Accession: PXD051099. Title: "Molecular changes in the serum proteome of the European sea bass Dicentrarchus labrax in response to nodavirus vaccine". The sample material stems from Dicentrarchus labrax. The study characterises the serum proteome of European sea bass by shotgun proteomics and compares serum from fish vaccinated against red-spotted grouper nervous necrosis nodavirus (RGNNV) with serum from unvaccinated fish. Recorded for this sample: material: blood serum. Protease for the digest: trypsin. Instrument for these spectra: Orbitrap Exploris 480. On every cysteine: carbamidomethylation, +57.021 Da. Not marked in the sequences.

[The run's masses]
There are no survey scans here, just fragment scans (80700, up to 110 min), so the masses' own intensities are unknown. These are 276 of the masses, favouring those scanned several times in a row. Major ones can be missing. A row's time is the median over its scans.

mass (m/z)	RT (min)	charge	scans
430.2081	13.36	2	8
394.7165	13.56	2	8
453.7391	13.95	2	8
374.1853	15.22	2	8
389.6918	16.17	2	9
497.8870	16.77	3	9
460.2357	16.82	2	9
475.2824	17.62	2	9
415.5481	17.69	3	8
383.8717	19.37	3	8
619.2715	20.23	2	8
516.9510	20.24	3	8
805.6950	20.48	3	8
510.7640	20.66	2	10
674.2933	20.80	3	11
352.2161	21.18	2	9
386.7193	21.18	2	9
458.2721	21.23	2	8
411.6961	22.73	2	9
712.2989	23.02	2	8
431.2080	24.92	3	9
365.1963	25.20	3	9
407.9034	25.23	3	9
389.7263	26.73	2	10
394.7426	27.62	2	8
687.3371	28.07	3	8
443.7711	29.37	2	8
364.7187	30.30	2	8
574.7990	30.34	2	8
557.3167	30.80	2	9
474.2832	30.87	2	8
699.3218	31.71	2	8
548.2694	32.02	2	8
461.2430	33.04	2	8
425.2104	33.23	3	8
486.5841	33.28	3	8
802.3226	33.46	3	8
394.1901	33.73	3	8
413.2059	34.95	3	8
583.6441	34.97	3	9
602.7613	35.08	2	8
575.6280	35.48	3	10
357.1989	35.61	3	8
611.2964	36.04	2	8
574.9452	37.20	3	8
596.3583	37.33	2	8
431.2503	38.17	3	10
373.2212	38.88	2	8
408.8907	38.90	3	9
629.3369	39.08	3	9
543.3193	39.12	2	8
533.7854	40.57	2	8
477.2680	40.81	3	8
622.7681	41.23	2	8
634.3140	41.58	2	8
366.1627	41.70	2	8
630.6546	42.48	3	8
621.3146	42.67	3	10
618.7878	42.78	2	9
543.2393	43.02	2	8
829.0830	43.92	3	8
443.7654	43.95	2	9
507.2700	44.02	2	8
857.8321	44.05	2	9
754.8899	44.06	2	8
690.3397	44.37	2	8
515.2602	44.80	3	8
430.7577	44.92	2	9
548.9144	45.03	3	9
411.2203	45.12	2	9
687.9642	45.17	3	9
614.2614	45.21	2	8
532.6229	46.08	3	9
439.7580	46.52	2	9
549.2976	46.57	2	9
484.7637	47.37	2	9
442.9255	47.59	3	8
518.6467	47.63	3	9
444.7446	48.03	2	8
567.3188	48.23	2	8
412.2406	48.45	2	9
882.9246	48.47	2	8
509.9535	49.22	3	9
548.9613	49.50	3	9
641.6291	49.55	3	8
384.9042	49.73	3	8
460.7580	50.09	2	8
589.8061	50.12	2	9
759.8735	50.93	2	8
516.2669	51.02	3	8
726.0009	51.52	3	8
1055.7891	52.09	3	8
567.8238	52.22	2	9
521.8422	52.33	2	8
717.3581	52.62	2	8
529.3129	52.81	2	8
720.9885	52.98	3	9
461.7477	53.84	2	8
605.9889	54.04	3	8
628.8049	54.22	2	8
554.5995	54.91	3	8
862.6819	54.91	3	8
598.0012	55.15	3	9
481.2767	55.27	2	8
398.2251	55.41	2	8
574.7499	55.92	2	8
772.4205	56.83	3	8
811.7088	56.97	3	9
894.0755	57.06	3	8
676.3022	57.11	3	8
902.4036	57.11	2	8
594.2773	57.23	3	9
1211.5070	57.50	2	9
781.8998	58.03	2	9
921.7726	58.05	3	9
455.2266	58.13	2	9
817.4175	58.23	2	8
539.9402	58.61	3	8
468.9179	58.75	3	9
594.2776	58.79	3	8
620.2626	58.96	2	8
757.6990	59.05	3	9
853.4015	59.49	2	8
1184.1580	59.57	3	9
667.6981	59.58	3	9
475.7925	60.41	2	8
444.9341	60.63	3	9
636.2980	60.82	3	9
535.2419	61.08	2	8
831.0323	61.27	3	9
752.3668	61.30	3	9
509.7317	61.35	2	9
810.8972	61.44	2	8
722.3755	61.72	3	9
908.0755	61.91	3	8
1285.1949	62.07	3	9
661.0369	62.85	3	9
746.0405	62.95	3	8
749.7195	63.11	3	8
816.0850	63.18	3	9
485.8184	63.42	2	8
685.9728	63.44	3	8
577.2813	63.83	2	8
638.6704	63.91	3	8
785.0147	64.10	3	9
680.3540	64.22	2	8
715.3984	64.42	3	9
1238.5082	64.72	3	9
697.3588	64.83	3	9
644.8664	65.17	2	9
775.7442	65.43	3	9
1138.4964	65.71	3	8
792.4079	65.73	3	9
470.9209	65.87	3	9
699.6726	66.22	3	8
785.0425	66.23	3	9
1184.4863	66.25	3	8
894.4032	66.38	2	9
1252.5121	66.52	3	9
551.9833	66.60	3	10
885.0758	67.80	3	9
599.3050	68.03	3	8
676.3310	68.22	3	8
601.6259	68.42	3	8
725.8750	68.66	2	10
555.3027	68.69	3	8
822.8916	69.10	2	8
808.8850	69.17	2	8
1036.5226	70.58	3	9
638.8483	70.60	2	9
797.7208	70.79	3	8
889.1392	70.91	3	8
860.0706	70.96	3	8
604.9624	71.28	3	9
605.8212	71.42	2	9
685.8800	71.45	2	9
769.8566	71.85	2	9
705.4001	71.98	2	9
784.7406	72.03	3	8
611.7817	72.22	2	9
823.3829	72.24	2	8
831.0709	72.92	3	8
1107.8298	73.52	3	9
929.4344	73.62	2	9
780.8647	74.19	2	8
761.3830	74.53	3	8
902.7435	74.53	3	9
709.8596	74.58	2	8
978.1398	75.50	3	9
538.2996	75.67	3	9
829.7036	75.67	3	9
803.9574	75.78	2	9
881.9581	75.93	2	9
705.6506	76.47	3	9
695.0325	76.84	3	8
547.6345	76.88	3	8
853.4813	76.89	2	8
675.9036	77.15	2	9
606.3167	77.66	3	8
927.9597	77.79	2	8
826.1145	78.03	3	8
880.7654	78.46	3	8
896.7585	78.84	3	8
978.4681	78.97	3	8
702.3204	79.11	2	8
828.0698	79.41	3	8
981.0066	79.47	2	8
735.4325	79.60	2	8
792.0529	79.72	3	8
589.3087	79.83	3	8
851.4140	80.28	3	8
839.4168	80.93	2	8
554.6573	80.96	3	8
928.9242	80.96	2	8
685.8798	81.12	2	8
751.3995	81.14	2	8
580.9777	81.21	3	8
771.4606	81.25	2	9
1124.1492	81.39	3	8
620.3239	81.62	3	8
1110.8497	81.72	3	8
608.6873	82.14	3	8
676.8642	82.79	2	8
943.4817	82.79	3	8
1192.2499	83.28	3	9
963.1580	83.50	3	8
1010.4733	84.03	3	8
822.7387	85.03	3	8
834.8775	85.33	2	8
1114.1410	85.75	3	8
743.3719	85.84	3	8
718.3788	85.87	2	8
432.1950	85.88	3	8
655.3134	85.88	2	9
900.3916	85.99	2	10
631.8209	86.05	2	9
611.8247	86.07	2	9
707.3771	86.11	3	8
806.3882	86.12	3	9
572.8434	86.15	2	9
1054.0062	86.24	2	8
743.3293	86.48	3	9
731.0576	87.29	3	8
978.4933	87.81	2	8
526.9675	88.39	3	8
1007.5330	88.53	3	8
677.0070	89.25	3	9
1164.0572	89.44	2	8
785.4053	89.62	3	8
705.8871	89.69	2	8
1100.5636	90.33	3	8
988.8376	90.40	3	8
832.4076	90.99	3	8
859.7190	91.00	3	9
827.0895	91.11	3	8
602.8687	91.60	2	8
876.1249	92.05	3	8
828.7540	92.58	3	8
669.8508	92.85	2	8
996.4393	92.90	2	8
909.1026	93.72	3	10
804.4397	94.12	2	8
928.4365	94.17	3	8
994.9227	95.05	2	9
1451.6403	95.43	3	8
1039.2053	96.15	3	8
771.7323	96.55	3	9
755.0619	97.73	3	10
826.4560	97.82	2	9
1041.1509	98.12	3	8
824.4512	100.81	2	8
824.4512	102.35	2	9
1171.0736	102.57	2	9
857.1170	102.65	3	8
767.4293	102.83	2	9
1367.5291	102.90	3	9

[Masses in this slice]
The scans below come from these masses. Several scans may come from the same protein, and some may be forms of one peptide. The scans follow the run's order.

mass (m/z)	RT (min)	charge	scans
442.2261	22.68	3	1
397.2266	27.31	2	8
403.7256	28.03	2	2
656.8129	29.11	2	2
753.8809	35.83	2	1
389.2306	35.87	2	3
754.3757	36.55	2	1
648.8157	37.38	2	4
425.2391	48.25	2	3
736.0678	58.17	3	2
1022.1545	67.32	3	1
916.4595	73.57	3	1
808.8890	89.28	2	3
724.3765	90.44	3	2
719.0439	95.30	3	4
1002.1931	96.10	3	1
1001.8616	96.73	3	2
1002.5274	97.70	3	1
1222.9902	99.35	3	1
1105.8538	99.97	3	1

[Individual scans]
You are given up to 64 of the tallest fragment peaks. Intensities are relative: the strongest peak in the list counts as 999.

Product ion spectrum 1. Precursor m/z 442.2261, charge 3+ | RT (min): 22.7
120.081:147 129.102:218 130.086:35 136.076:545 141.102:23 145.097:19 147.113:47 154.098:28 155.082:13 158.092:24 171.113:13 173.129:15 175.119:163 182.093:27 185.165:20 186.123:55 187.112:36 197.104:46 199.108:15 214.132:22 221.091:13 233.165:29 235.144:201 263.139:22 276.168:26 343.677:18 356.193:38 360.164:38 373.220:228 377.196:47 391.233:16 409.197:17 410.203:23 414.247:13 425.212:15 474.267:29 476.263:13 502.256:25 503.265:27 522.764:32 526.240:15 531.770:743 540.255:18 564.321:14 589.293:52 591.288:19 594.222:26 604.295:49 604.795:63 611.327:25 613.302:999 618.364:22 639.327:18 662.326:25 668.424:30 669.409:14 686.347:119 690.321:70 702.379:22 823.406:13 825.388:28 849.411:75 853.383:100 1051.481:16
Explained peaks:
175.119: y1 +R
276.168: y2 +T
373.220: y3 +P
187.112: y3(2+)
589.293: y5 +SE
686.347: y6 +P
343.677: y6(2+)
849.411: y7 +Y
425.212: y7(2+)
531.770: y9(2+) +GR
613.302: y10(2+) +Y
263.139: b2 +VY
476.263: b4 +GR
639.327: b5 +Y
823.406: b7 +PS
158.092: y1-NH3
356.193: y3-NH3
522.764: y9-H2O(2+)
604.295: y10-H2O(2+)
235.144: a2
611.327: a5
171.113: int(PT-CO)
199.108: int(PT)
221.091: int(YG)
377.196: int(YGR)
540.255: int(YGRY)
136.076: Y immonium
604.795: y10-H2O(2+) M+1
Sequence: VYGRYPSEPTR
How sure: 0.99

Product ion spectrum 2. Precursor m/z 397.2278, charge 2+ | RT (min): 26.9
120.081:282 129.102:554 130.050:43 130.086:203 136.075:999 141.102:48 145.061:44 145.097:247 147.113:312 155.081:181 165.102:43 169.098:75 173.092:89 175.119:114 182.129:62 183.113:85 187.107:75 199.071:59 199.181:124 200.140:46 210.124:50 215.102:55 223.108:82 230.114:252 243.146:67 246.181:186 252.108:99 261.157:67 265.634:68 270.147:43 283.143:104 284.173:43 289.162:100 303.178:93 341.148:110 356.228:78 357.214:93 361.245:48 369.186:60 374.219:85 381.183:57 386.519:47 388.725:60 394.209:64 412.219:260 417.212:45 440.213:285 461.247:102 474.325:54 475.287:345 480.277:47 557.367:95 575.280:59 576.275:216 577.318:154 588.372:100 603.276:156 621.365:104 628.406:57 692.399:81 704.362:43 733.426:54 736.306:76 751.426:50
Explained peaks:
147.113: y1 +K
361.245: y3 +TL
474.325: y4 +I
621.365: y5 +M[+15.9949]
692.399: y6 +A
173.092: b2 +TA
129.102: y1-H2O
130.086: y1-NH3
557.367: y5-CH4SO
628.406: y6-CH4SO
155.081: b2-H2O
145.097: a2
Sequence: TAM[+15.9949]ITLK
How sure: 0.99

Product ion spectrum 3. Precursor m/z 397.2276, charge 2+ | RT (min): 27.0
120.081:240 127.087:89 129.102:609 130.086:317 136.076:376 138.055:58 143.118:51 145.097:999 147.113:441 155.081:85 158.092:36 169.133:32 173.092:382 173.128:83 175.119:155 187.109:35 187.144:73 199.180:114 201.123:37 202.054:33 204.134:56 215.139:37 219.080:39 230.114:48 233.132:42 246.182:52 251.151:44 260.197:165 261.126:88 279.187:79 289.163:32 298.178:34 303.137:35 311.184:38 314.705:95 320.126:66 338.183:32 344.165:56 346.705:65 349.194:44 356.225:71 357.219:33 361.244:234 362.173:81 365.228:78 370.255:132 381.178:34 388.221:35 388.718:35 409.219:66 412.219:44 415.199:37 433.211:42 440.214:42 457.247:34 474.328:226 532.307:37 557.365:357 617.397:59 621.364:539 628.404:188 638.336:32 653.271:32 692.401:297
The same precursor as scan 2 and at about the same time. The peaks in common include scan 2's b2, y1, y3, y4, y5 and y6.
Explained peaks:
147.113: y1 +K
260.197: y2 +L
361.244: y3 +T
474.328: y4 +I
621.364: y5 +M[+15.9949]
311.184: y5(2+)
692.401: y6 +A
346.705: y6(2+)
173.092: b2 +TA
320.126: b3 +M[+15.9949]
433.211: b4 +I
129.102: y1-H2O
130.086: y1-NH3
557.365: y5-CH4SO
279.187: y5-CH4SO(2+)
628.404: y6-CH4SO
314.705: y6-CH4SO(2+)
155.081: b2-H2O
415.199: b4-H2O
145.097: a2
365.228: precursor-CH4SO(2+)
388.221: precursor-H2O(2+)
388.718: precursor-NH3(2+)
187.144: int(IT-CO)
215.139: int(IT)
219.080: int(AM[+15.9949])
233.132: int(M[+15.9949]I-CO)
261.126: int(M[+15.9949]I)
344.165: int(M[+15.9949]IT-H2O)
362.173: int(M[+15.9949]IT)
Sequence: TAM[+15.9949]ITLK
How sure: 0.99

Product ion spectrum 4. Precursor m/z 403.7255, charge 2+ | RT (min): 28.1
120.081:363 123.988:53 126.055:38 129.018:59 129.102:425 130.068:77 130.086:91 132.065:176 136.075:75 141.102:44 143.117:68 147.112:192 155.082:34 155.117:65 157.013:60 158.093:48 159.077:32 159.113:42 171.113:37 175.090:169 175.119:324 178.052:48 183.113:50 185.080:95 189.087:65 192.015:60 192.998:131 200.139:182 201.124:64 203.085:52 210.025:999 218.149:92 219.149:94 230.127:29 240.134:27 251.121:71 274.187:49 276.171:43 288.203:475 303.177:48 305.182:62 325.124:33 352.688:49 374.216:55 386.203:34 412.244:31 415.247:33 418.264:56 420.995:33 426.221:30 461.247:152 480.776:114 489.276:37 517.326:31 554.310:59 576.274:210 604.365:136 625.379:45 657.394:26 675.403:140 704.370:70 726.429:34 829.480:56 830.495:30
Explained peaks:
147.112: y1 +K
218.149: y2 +A
305.182: y3 +S
418.264: y4 +L
604.365: y6 +SV
675.403: y7 +A
203.085: b2 +MA
129.102: y1-H2O
130.086: y1-NH3
200.139: y2-H2O
201.124: y2-NH3
657.394: y7-H2O
175.090: a2
Sequence: MASVLSAK
How sure: 0.99
Likely also present: NLMFKDSAQR, 3+, precursor 403.87. Ions: y1 175.119, y2 303.177, y3 374.216, y4 461.247, y5 576.274, y6 704.370

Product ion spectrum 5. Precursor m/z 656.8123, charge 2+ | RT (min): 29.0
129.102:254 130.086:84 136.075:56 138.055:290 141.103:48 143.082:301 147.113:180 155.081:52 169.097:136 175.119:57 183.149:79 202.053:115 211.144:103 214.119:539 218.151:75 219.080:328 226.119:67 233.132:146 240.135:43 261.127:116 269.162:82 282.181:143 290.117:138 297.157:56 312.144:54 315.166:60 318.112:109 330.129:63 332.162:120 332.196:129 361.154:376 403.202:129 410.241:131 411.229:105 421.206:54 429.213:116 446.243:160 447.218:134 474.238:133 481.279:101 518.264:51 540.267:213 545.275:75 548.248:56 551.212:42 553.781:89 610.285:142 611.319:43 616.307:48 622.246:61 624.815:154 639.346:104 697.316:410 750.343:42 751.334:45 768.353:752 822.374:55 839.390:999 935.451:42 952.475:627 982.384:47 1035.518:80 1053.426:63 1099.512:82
Explained peaks:
147.113: y1 +K
218.151: y2 +A
332.196: y3 +N
447.218: y4 +D
610.285: y5 +Y
697.316: y6 +S
768.353: y7 +A
839.390: y8 +A
952.475: y9 +L
1099.512: y10 +M[+15.9949]
143.082: b2 +AA
214.119: b3 +A
361.154: b4 +M[+15.9949]
474.238: b5 +L
545.275: b6 +A
616.307: b7 +A
129.102: y1-H2O
130.086: y1-NH3
315.166: y3-NH3
429.213: y4-H2O
750.343: y7-H2O
935.451: y9-NH3
1035.518: y10-CH4SO
297.157: b4-CH4SO
410.241: b5-CH4SO
481.279: b6-CH4SO
639.346: b8-CH4SO
446.243: a5
624.815: precursor-CH4SO(2+)
219.080: int(AM[+15.9949])
233.132: int(M[+15.9949]L-CO)
261.127: int(M[+15.9949]L)
290.117: int(AAM[+15.9949])
332.162: int(AM[+15.9949]L)
403.202: int(AAM[+15.9949]L)
136.075: Y immonium
Sequence: AAAM[+15.9949]LAASYDNAK
How sure: 0.99

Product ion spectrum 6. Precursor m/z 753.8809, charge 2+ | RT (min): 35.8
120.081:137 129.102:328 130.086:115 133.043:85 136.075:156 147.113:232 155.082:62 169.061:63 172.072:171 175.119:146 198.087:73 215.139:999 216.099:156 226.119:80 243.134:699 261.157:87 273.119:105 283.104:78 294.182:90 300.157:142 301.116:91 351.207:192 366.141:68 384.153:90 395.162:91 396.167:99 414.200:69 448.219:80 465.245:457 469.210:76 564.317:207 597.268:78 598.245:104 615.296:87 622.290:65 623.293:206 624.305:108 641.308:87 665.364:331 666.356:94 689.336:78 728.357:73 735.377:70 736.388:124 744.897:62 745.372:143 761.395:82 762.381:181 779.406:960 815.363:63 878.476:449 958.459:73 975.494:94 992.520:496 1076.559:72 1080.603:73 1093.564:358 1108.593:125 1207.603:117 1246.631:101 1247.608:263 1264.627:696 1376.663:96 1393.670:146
Explained peaks:
147.113: y1 +K
294.182: y2 +F
351.207: y3 +G
465.245: y4 +N
564.317: y5 +V
665.364: y6 +T
779.406: y7 +N
878.476: y8 +V
992.520: y9 +N
1093.564: y10 +T
1207.603: y11 +N
1264.627: y12 +G
1393.670: y13 +E
243.134: b2 +IE
300.157: b3 +G
414.200: b4 +N
728.357: b7 +TNV
129.102: y1-H2O
130.086: y1-NH3
448.219: y4-NH3
761.395: y7-H2O
762.381: y7-NH3
975.494: y9-NH3
1246.631: y12-H2O
1247.608: y12-NH3
624.305: y12-NH3(2+)
1376.663: y13-NH3
215.139: a2
745.372: precursor-NH3(2+)
172.072: int(GN)
198.087: int(NT-H2O)
216.099: int(NT)
273.119: int(GNT)
283.104: int(EGN-H2O)
301.116: int(EGN)
120.081: F immonium
Sequence: IEGNTNVNTVNGFK
How sure: 0.99

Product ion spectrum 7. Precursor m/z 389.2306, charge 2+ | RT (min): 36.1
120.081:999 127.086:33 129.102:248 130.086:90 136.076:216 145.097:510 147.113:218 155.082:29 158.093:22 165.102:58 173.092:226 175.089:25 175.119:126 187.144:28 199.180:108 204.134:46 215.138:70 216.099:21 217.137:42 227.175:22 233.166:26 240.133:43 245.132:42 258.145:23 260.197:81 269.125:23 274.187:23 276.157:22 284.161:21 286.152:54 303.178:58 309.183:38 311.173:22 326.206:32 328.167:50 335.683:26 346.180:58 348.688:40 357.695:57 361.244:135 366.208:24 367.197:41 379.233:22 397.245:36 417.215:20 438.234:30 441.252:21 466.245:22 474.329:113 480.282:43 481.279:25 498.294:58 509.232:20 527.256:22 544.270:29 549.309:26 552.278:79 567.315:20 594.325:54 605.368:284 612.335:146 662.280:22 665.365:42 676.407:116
Relative to scan 3, this peptide measures about 15.99 Da lighter. Recurring here: that scan's b2, y1, y2, y3 and y4. Moved by the same mass: that scan's b4 to 417.215, y5 to 605.368, y6 to 676.407.
Explained peaks:
147.113: y1 +K
260.197: y2 +L
361.244: y3 +T
474.329: y4 +I
605.368: y5 +M
676.407: y6 +A
173.092: b2 +TA
417.215: b4 +MI
129.102: y1-H2O
130.086: y1-NH3
155.082: b2-H2O
145.097: a2
328.167: int(MIT-H2O)
346.180: int(MIT)
Sequence: TAMITLK
How sure: 0.99

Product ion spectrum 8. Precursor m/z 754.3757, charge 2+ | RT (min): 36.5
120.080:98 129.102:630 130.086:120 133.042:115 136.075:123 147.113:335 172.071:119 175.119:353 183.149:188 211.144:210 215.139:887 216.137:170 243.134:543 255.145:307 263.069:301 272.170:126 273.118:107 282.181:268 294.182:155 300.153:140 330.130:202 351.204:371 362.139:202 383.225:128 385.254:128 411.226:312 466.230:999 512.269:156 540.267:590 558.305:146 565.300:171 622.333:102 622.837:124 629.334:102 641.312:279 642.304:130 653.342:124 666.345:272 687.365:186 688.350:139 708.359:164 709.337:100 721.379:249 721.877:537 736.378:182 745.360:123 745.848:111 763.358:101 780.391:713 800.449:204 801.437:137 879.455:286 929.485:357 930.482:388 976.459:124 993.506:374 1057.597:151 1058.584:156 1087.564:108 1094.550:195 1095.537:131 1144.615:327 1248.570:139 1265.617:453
Relative to scan 6, this peptide measures about 0.99 Da heavier. Recurring here: that scan's b2, b3, y1, y2 and y3. Shifted by that mass: that scan's y4 to 466.230, y5 to 565.300, y6 to 666.345, y7 to 780.391, y8 to 879.455.
Explained peaks:
147.113: y1 +K
294.182: y2 +F
351.204: y3 +G
466.230: y4 +N[+0.9840]
565.300: y5 +V
666.345: y6 +T
780.391: y7 +N
879.455: y8 +V
993.506: y9 +N
1094.550: y10 +T
1265.617: y12 +GN
243.134: b2 +IE
300.153: b3 +G
129.102: y1-H2O
130.086: y1-NH3
763.358: y7-NH3
976.459: y9-NH3
1248.570: y12-NH3
215.139: a2
745.360: precursor-H2O(2+)
745.848: precursor-NH3(2+)
172.071: int(GN)
273.118: int(GNT)
120.080: F immonium
Sequence: IEGNTNVNTVN[+0.9840]GFK
How sure: 0.99

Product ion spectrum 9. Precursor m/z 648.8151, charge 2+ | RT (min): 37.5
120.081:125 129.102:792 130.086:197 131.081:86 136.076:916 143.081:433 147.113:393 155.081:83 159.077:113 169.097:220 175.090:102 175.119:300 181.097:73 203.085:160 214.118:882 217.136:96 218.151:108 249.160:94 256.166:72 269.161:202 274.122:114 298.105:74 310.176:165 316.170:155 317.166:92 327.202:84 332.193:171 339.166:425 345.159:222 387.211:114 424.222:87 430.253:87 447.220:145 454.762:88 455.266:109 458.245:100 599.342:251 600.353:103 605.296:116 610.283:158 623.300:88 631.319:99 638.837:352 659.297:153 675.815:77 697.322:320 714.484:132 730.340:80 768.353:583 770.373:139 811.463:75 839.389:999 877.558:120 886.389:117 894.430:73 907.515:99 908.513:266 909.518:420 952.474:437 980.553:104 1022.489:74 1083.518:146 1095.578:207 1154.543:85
Relative to scan 5, the neutral mass is about 15.99 Da lighter. Recurring here: scan 5's y2, y3, y4, y5, y6, y7, y8 and y9. Shifted by that mass: that scan's b4 to 345.159, b5 to 458.245, y10 to 1083.518.
Explained peaks:
147.113: y1 +K
218.151: y2 +A
332.193: y3 +N
447.220: y4 +D
610.283: y5 +Y
697.322: y6 +S
768.353: y7 +A
839.389: y8 +A
952.474: y9 +L
1083.518: y10 +M
1154.543: y11 +A
143.081: b2 +AA
214.118: b3 +A
345.159: b4 +M
458.245: b5 +L
129.102: y1-H2O
130.086: y1-NH3
317.166: a4
131.081: int(AS-CO)
159.077: int(AS)
175.090: int(AM-CO)
203.085: int(AM)
256.166: int(LAA)
274.122: int(AAM)
316.170: int(AML)
136.076: Y immonium
Sequence: AAAMLAASYDNAK
How sure: 0.99

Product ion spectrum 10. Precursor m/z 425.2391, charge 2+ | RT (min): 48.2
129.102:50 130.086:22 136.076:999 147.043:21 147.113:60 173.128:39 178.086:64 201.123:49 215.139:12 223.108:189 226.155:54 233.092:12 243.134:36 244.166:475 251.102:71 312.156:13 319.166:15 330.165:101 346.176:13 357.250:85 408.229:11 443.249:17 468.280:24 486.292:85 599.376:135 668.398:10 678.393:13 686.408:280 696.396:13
Explained peaks:
147.113: y1 +K
244.166: y2 +P
357.250: y3 +L
486.292: y4 +E
599.376: y5 +I
686.408: y6 +S
251.102: b2 +YS
129.102: y1-H2O
130.086: y1-NH3
226.155: y2-H2O
468.280: y4-H2O
668.398: y6-H2O
233.092: b2-H2O
346.176: b3-H2O
223.108: a2
173.128: int(SI-CO)
201.123: int(SI)
215.139: int(IE-CO)
243.134: int(IE)
312.156: int(SIE-H2O)
330.165: int(SIE)
443.249: int(SIEL)
136.076: Y immonium
Sequence: YSIELPK
How sure: 0.99

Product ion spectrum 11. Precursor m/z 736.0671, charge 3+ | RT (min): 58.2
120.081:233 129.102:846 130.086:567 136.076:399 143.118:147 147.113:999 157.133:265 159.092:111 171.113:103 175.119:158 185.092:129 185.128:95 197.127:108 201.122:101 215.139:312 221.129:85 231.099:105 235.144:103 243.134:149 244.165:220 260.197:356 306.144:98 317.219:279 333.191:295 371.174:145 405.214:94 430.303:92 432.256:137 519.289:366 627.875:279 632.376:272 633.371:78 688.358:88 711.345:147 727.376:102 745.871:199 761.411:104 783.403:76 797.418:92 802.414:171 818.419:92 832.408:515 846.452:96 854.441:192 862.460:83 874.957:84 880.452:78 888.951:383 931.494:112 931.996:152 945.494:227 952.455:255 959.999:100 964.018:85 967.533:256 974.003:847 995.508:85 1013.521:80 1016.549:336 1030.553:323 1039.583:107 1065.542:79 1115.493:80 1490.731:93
Explained peaks:
147.113: y1 +K
260.197: y2 +L
317.219: y3 +G
430.303: y4 +L
627.875: y11(2+)
952.455: b8
711.345: b12(2+)
832.408: b14(2+) +IE
888.951: b15(2+) +I
945.494: b16(2+) +L
974.003: b17(2+) +G
1030.553: b18(2+) +L
129.102: y1-H2O
130.086: y1-NH3
964.018: y17-NH3(2+)
235.144: a2
143.118: int(LG-CO)
171.113: int(LG)
185.092: int(PS)
215.139: int(IE-CO)
243.134: int(IE)
136.076: Y immonium
Sequence: VYGRYPSEPTRDIEILGLK
How sure: 0.90

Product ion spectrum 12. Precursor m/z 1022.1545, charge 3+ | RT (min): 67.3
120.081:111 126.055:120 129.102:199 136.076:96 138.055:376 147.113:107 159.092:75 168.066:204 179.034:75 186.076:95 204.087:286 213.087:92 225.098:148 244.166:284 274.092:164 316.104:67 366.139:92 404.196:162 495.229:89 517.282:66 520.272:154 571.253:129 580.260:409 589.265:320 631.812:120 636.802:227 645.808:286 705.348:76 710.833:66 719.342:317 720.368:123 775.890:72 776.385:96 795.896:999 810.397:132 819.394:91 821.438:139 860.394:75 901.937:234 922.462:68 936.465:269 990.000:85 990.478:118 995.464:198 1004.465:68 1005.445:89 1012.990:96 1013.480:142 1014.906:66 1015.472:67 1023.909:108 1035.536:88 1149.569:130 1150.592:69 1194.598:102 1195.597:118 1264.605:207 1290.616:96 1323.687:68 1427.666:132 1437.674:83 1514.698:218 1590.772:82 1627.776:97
Explained peaks:
147.113: y1 +K
520.272: y5
821.438: y8 +TSI
936.465: y9 +D
1035.536: y10 +V
1149.569: y11 +N
1264.605: y12 +D
1427.666: y13 +Y
1514.698: y14 +S
1627.776: y15 +L
225.098: b2 +HS
495.229: b9(2+)
589.265: b11(2+) +ST
1290.616: b12 +I
645.808: b12(2+)
1437.674: b13 +F
719.342: b13(2+)
775.890: b14(2+) +L
819.394: b15(2+) +S
1015.472: b18(2+) +YDN
129.102: y1-H2O
580.260: b11-H2O(2+)
636.802: b12-H2O(2+)
710.833: b13-NH3(2+)
810.397: b15-H2O(2+)
120.081: F immonium
136.076: Y immonium
776.385: b14(2+) M+1
Sequence: HSVLEGNHDSTIFLSYDNVDTSITNSAK
How sure: 0.99

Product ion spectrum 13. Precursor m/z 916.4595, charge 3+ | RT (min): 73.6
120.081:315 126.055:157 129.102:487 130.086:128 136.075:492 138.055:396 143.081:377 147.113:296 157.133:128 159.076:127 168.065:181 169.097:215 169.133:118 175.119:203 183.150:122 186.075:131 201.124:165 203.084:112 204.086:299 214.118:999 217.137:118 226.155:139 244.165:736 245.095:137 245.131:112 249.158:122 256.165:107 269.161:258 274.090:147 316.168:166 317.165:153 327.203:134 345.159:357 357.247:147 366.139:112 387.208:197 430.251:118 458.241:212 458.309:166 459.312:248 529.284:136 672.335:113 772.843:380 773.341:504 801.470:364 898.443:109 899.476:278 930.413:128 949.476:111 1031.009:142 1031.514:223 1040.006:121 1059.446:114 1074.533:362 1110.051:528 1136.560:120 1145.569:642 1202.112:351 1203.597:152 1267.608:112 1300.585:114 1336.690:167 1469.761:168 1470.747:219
Against scan 9, the neutral mass is about 1450.74 Da heavier. The peaks in common include scan 9's b2, b3, b4, b5 and y1.
Explained peaks:
147.113: y1 +K
244.165: y2 +P
357.247: y3 +L
1469.761: y12
949.476: y16(2+)
1031.009: y17(2+) +Y
1074.533: y18(2+) +S
1110.051: y19(2+) +A
1145.569: y20(2+) +A
1202.112: y21(2+) +L
1267.608: y22(2+) +M
143.081: b2 +AA
214.118: b3 +A
345.159: b4 +M
458.241: b5 +L
529.284: b6 +A
129.102: y1-H2O
130.086: y1-NH3
226.155: y2-H2O
1136.560: y20-H2O(2+)
317.165: a4
430.251: a5
159.076: int(AS)
201.124: int(SI)
203.084: int(AM)
217.137: int(ML-CO)
245.131: int(ML)
256.165: int(LAA)
316.168: int(AML)
387.208: int(AAML)
136.075: Y immonium
1031.514: y17(2+) M+1
Sequence: AAAMLAASYDNAKAEYEKYSIELPK
How sure: 0.99

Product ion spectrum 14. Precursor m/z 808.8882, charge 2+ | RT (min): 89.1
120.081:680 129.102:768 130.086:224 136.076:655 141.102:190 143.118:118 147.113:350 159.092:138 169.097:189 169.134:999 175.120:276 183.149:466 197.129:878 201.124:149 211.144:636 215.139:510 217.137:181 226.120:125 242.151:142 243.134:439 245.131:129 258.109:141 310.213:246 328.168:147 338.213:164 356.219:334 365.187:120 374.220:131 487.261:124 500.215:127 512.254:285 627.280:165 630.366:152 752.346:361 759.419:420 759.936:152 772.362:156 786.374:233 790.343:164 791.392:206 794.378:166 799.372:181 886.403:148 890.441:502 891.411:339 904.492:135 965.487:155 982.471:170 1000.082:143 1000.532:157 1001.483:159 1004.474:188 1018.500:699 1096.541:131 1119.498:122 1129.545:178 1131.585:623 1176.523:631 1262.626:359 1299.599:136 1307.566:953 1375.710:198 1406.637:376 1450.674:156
Explained peaks:
147.113: y1 +K
365.187: y3 +SM
512.254: y4 +F
627.280: y5 +D
790.343: y6 +Y
1004.474: y8 +LT
1119.498: y9 +D
1176.523: y10 +G
1307.566: y11 +M
1406.637: y12 +V
752.346: y13(2+) +P
211.144: b2 +IP
310.213: b3 +V
129.102: y1-H2O
130.086: y1-NH3
183.149: a2
328.168: int(PVM)
500.215: int(PVMGD)
120.081: F immonium
136.076: Y immonium
Sequence: IPVMGDLTYDFSMK
How sure: 0.99
Likely also present: EILMLQMEVENLR, 2+, precursor 809.42. Ions: y1 175.120, b2 243.134, b3 356.219, b4 487.261, y7 890.441, y8 1018.500, y9 1131.585, y10 1262.626, y11 1375.710

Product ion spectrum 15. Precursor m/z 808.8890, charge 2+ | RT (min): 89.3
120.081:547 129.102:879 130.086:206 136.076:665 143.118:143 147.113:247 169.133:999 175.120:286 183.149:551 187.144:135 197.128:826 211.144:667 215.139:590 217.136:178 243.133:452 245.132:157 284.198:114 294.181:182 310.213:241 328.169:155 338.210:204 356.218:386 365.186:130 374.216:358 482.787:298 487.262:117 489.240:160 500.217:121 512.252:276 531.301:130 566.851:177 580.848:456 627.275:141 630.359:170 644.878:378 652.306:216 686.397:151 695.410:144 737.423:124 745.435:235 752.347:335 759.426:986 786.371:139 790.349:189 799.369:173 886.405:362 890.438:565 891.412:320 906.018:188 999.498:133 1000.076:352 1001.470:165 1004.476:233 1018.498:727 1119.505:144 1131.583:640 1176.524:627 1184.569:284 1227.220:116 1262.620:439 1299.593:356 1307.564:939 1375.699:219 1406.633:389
Same precursor as scan 14 and at about the same time. The peaks in common include that scan's y5, y6, y8, y9, y10, y11, y12 and y13(2+).
Explained peaks:
147.113: y1 +K
365.186: y3 +SM
512.252: y4 +F
627.275: y5 +D
790.349: y6 +Y
1004.476: y8 +LT
1119.505: y9 +D
1176.524: y10 +G
1307.564: y11 +M
1406.633: y12 +V
752.347: y13(2+) +P
211.144: b2 +IP
310.213: b3 +V
129.102: y1-H2O
130.086: y1-NH3
183.149: a2
328.169: int(PVM)
500.217: int(PVMGD)
120.081: F immonium
136.076: Y immonium
Sequence: IPVMGDLTYDFSMK
How sure: 0.99
Likely also present: EILMLQMEVENLR, 2+, precursor 809.42. Ions: y1 175.120, b2 243.133, b3 356.218, b4 487.262, y5 630.359, y7 890.438, y8 1018.498, y9 1131.583, y10 1262.620, y11 1375.699

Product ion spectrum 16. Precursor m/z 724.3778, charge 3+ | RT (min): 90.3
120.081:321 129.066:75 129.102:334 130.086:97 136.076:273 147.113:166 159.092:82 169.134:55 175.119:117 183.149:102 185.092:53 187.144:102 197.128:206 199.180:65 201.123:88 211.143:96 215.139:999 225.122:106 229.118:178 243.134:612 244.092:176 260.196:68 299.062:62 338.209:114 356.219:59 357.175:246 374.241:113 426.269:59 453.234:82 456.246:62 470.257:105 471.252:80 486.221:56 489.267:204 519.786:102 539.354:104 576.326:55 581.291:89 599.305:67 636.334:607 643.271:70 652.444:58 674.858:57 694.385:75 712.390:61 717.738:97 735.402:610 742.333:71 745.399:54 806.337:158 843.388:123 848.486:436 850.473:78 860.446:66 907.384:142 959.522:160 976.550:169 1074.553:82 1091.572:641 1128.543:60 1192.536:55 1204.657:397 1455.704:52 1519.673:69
Explained peaks:
147.113: y1 +K
643.271: y5
806.337: y6 +Y
907.384: y7 +T
1519.673: y13
211.143: b2 +IP
539.354: b5 +SIK
652.444: b6 +I
576.326: b11(2+)
129.102: y1-H2O
130.086: y1-NH3
742.333: y6-CH4SO
843.388: y7-CH4SO
183.149: a2
120.081: F immonium
136.076: Y immonium
Sequence: IPSIKIPVMGDLTYDFSM[+15.9949]K
How sure: 0.99
Likely also present: EIIDQLVFDNLK, 2+, precursor 723.90. Ions: b2 243.134, y2 260.196, b3 356.219, y3 374.241, y4 489.267, b5 599.305, y5 636.334, b6 712.390, y6 735.402, y7 848.486, y8 976.550, y9 1091.572, y10 1204.657

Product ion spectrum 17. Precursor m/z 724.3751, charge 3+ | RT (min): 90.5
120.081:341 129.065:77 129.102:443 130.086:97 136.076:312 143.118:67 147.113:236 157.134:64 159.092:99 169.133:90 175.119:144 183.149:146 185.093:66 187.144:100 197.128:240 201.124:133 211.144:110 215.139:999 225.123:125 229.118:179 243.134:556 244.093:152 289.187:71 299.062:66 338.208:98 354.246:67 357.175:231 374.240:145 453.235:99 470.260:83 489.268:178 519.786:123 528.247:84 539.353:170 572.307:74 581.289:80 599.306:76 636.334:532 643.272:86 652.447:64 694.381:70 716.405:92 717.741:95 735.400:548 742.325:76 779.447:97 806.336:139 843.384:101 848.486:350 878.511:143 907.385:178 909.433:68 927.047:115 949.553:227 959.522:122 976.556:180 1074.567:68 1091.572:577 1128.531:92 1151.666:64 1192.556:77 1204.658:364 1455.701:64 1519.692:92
The same precursor as scan 16 and at about the same time. Recurring here: scan 16's b2, b5, b6, y1, y5, y6, y7 and y13.
Explained peaks:
147.113: y1 +K
528.247: y4 +FSM[+15.9949]
643.272: y5 +D
806.336: y6 +Y
907.385: y7 +T
1519.692: y13
211.144: b2 +IP
539.353: b5 +SIK
652.447: b6 +I
1151.666: b11
129.102: y1-H2O
130.086: y1-NH3
843.384: y7-CH4SO
183.149: a2
120.081: F immonium
136.076: Y immonium
Sequence: IPSIKIPVMGDLTYDFSM[+15.9949]K
How sure: 0.99
Likely also present: EIIDQLVFDNLK, 2+, precursor 723.90. Ions: b2 243.134, y3 374.240, y4 489.268, b5 599.306, y5 636.334, y6 735.400, y7 848.486, y9 1091.572, y10 1204.658

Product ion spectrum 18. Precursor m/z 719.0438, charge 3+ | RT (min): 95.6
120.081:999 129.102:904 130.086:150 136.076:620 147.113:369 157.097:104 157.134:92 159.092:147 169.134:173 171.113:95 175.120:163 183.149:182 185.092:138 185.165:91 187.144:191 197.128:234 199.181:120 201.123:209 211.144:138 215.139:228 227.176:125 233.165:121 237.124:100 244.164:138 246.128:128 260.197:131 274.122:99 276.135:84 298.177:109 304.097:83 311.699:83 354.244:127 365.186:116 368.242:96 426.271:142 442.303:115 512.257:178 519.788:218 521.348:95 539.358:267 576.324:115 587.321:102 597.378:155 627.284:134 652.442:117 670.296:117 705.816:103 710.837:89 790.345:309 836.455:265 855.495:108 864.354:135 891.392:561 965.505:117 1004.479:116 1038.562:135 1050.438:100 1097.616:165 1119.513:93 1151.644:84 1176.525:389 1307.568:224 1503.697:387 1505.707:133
Compared with scan 17, the neutral mass is about 15.99 Da lighter. Recurring here: scan 17's b2, b5, b6, b11 and y1. Moved by the same mass: scan 17's y4 to 512.257, y5 to 627.284, y6 to 790.345, y7 to 891.392, y13 to 1503.697.
Explained peaks:
147.113: y1 +K
365.186: y3 +SM
512.257: y4 +F
627.284: y5 +D
790.345: y6 +Y
891.392: y7 +T
1004.479: y8 +L
1119.513: y9 +D
1176.525: y10 +G
1307.568: y11 +M
1503.697: y13 +PV
211.144: b2 +IP
298.177: b3 +S
539.358: b5 +IK
652.442: b6 +I
1151.644: b11
576.324: b11(2+)
129.102: y1-H2O
130.086: y1-NH3
521.348: b5-H2O
183.149: a2
157.097: int(PS-CO)
169.134: int(PV-CO)
185.092: int(PS)
187.144: int(LT-CO)
197.128: int(PV)
201.123: int(SI)
215.139: int(LT)
304.097: int(MGD)
426.271: int(PSIK)
442.303: int(SIKI)
120.081: F immonium
136.076: Y immonium
Sequence: IPSIKIPVMGDLTYDFSMK
How sure: 0.99

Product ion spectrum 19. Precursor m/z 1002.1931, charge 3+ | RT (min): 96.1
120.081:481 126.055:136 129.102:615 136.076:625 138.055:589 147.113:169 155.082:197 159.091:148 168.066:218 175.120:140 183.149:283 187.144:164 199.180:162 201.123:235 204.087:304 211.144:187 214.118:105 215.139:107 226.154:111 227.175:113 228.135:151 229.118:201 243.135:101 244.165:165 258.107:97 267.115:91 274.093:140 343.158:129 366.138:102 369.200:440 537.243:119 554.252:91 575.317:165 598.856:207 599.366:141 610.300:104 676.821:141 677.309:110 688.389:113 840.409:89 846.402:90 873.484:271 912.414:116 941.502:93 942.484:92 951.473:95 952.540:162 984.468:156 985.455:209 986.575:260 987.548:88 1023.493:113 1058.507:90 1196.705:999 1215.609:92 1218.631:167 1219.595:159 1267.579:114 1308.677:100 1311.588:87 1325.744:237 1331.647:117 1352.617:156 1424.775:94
Explained peaks:
147.113: y1 +K
575.317: y5
688.389: y6 +I
873.484: y8 +NA
986.575: y9 +I
1196.705: y11 +PI
598.856: y11(2+)
1325.744: y12 +E
537.243: b4
1352.617: b11
676.821: b11(2+)
129.102: y1-H2O
554.252: b9-NH3(2+)
1219.595: b10-H2O
610.300: b10-H2O(2+)
267.115: a2
136.076: Y immonium
Sequence: YMKNPEM[+15.9949]ITIDINVEPIINAINTNVK at M+1
How sure: 0.75
Runners-up: YMKNPEM[+15.9949]ITIDIN[+0.9840]VEPIINAINTNVK (0.05)
A deamidated peptide is hard to tell from a heavier isotope of the unmodified one.

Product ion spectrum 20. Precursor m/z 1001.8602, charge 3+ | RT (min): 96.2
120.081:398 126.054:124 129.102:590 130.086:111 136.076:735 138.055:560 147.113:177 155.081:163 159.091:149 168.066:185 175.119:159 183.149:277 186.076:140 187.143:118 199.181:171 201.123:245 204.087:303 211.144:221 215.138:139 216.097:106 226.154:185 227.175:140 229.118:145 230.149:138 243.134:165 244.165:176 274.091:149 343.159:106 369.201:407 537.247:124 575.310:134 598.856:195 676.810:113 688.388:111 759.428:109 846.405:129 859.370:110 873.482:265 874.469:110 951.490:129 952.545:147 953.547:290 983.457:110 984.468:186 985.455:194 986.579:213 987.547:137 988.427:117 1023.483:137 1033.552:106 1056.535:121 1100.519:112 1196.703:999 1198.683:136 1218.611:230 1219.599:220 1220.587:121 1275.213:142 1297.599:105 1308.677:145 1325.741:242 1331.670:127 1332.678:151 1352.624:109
Explained peaks:
147.113: y1 +K
575.310: y5
688.388: y6 +I
759.428: y7 +A
873.482: y8 +N
986.579: y9 +I
1196.703: y11 +PI
598.856: y11(2+)
1325.741: y12 +E
537.247: b4
1023.483: b8
1352.624: b11 +TID
676.810: b11(2+)
129.102: y1-H2O
130.086: y1-NH3
1219.599: b10-H2O
1220.587: b10-NH3
343.159: int(DIN)
136.076: Y immonium
Sequence: YMKNPEM[+15.9949]ITIDINVEPIINAINTNVK
How sure: 0.85

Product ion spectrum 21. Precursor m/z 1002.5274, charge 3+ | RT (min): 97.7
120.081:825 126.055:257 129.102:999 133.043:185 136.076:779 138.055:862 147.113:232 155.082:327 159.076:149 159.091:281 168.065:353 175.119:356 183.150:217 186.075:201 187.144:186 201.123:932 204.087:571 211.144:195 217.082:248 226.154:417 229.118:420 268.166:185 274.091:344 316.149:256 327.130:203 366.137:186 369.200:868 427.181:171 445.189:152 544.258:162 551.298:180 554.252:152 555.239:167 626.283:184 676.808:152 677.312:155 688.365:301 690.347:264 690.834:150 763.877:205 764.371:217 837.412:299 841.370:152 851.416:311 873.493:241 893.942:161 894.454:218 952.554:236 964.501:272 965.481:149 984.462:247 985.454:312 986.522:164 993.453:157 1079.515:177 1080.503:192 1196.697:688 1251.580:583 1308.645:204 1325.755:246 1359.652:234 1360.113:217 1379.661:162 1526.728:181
Explained peaks:
147.113: y1 +K
873.493: y8
1196.697: y11 +PII
1325.755: y12 +E
676.808: b11(2+)
129.102: y1-H2O
554.252: b9-NH3(2+)
136.076: Y immonium
677.312: b11(2+) M+1
Sequence: YMKNPEM[+15.9949]ITIDINVEPIINAINTNVK at M+2
How sure: 0.40
Runners-up: YM[+15.9949]KNPEMITIDINVEPIINAINTNVK at M+2 (0.10)
The peaks do not settle the modification site.

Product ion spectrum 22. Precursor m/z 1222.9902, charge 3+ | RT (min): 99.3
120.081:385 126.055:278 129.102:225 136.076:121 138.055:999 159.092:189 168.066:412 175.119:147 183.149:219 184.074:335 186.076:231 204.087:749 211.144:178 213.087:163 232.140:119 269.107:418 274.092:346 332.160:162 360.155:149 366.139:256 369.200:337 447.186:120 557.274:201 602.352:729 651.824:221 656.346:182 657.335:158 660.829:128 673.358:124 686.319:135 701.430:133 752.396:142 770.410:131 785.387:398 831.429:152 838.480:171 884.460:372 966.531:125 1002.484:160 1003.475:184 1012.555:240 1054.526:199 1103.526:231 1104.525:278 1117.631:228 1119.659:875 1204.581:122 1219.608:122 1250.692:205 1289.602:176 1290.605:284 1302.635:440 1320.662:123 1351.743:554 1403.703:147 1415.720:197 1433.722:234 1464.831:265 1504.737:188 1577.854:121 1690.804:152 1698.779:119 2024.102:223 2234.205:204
Explained peaks:
602.352: y6
701.430: y7 +V
838.480: y8 +H
1119.659: y11 +PAL
1250.692: y12 +M
1351.743: y13 +T
1464.831: y14 +I
2024.102: y19
1012.555: y19(2+)
2234.205: y21 +PL
1117.631: y21(2+)
557.274: b5
656.346: b6 +V
785.387: b7 +E
884.460: b8 +V
1219.608: b11 +STF
1320.662: b12 +T
1433.722: b13 +I
129.102: y1-H2O
1054.526: b10-H2O
1302.635: b12-H2O
1415.720: b13-H2O
183.149: int(IP-CO)
211.144: int(IP)
213.087: int(PD)
360.155: int(PDF)
447.186: int(PDFS)
673.358: int(PDFSLI)
686.319: int(PVM[+15.9949]NVE)
120.081: F immonium
Sequence: VPVM[+15.9949]NVEVSTFTIPLPDFSLITMPALHVPSALSK
How sure: 0.90

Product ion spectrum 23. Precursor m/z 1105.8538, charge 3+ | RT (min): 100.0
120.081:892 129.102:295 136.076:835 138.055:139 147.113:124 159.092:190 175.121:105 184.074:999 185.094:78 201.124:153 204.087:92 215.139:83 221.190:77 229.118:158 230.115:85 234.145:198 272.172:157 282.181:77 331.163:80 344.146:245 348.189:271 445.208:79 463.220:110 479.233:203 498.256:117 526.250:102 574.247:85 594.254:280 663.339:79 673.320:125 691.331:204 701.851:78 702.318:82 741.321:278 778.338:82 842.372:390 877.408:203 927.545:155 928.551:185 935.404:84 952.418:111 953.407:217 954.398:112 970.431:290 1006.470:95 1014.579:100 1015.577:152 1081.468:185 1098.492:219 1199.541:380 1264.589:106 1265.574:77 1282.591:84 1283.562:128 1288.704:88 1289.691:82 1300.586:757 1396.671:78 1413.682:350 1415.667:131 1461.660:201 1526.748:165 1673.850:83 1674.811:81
Explained peaks:
147.113: y1 +K
234.145: y2 +S
348.189: y3 +N
479.233: y4 +M
594.254: y5 +D
741.321: y6 +F
842.372: y7 +T
970.431: y8 +Q
1098.492: y9 +Q
1199.541: y10 +T
1300.586: y11 +T
1413.682: y12 +I
1526.748: y13 +L
229.118: b2 +VE
344.146: b3 +D
691.331: b6 +FSL
877.408: b7 +W
129.102: y1-H2O
331.163: y3-NH3
952.418: y8-H2O
953.407: y8-NH3
1081.468: y9-NH3
1283.562: y11-NH3
673.320: b6-H2O
1461.660: b13-H2O
201.124: a2
663.339: a6
215.139: int(IT)
230.115: int(TQ)
463.220: int(DFSL)
120.081: F immonium
136.076: Y immonium
159.092: W immonium
Sequence: VEDFSLWEDTGLSYFLITTQQTFDMNSK
How sure: 0.99

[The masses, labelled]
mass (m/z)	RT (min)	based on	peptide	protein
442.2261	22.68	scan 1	VYGRYPSEPTR	pum2
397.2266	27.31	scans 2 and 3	TAM[+15.9949]ITLK	pum2
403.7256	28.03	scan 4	MASVLSAK	pum2
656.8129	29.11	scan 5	AAAM[+15.9949]LAASYDNAK	pum2
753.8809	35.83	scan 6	IEGNTNVNTVNGFK	pum2
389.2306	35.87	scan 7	TAMITLK	pum2
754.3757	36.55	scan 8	IEGNTNVNTVN[+0.9840]GFK	pum2
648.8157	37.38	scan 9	AAAMLAASYDNAK	pum2
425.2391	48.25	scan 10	YSIELPK	pum2
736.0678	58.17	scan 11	VYGRYPSEPTRDIEILGLK	pum2
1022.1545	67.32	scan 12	HSVLEGNHDSTIFLSYDNVDTSITNSAK	pum2
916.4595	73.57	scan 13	AAAMLAASYDNAKAEYEKYSIELPK	pum2
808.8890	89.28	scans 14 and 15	IPVMGDLTYDFSMK	pum2
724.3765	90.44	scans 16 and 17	IPSIKIPVMGDLTYDFSM[+15.9949]K	pum2
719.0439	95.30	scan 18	IPSIKIPVMGDLTYDFSMK	pum2
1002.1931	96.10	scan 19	YMKNPEM[+15.9949]ITIDINVEPIINAINTNVK at M+1 (uncertain)	pum2, if the peptide is right
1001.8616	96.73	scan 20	YMKNPEM[+15.9949]ITIDINVEPIINAINTNVK	pum2
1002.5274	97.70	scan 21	YMKNPEM[+15.9949]ITIDINVEPIINAINTNVK at M+2 (only a guess)	pum2, if the peptide is right
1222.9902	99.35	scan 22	VPVM[+15.9949]NVEVSTFTIPLPDFSLITMPALHVPSALSK	pum2
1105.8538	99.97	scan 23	VEDFSLWEDTGLSYFLITTQQTFDMNSK	pum2

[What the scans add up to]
- Scans 1, 2, 3, 4, 5, 6, 7, 8, 9, 10, 11, 12, 13, 14, 15, 16, 17, 18, 20, 22 and 23: 14 peptides of Vitellogenin domain-containing protein (pum2, A0A8C4GTF6). These scans cover residues 2592-2619, 2622-2647, 2660-2684, 2693-2726, 2737-2762, 2792-2841 and 2891-2909 of its 3268 residues. Scans 19 and 21 may belong here too.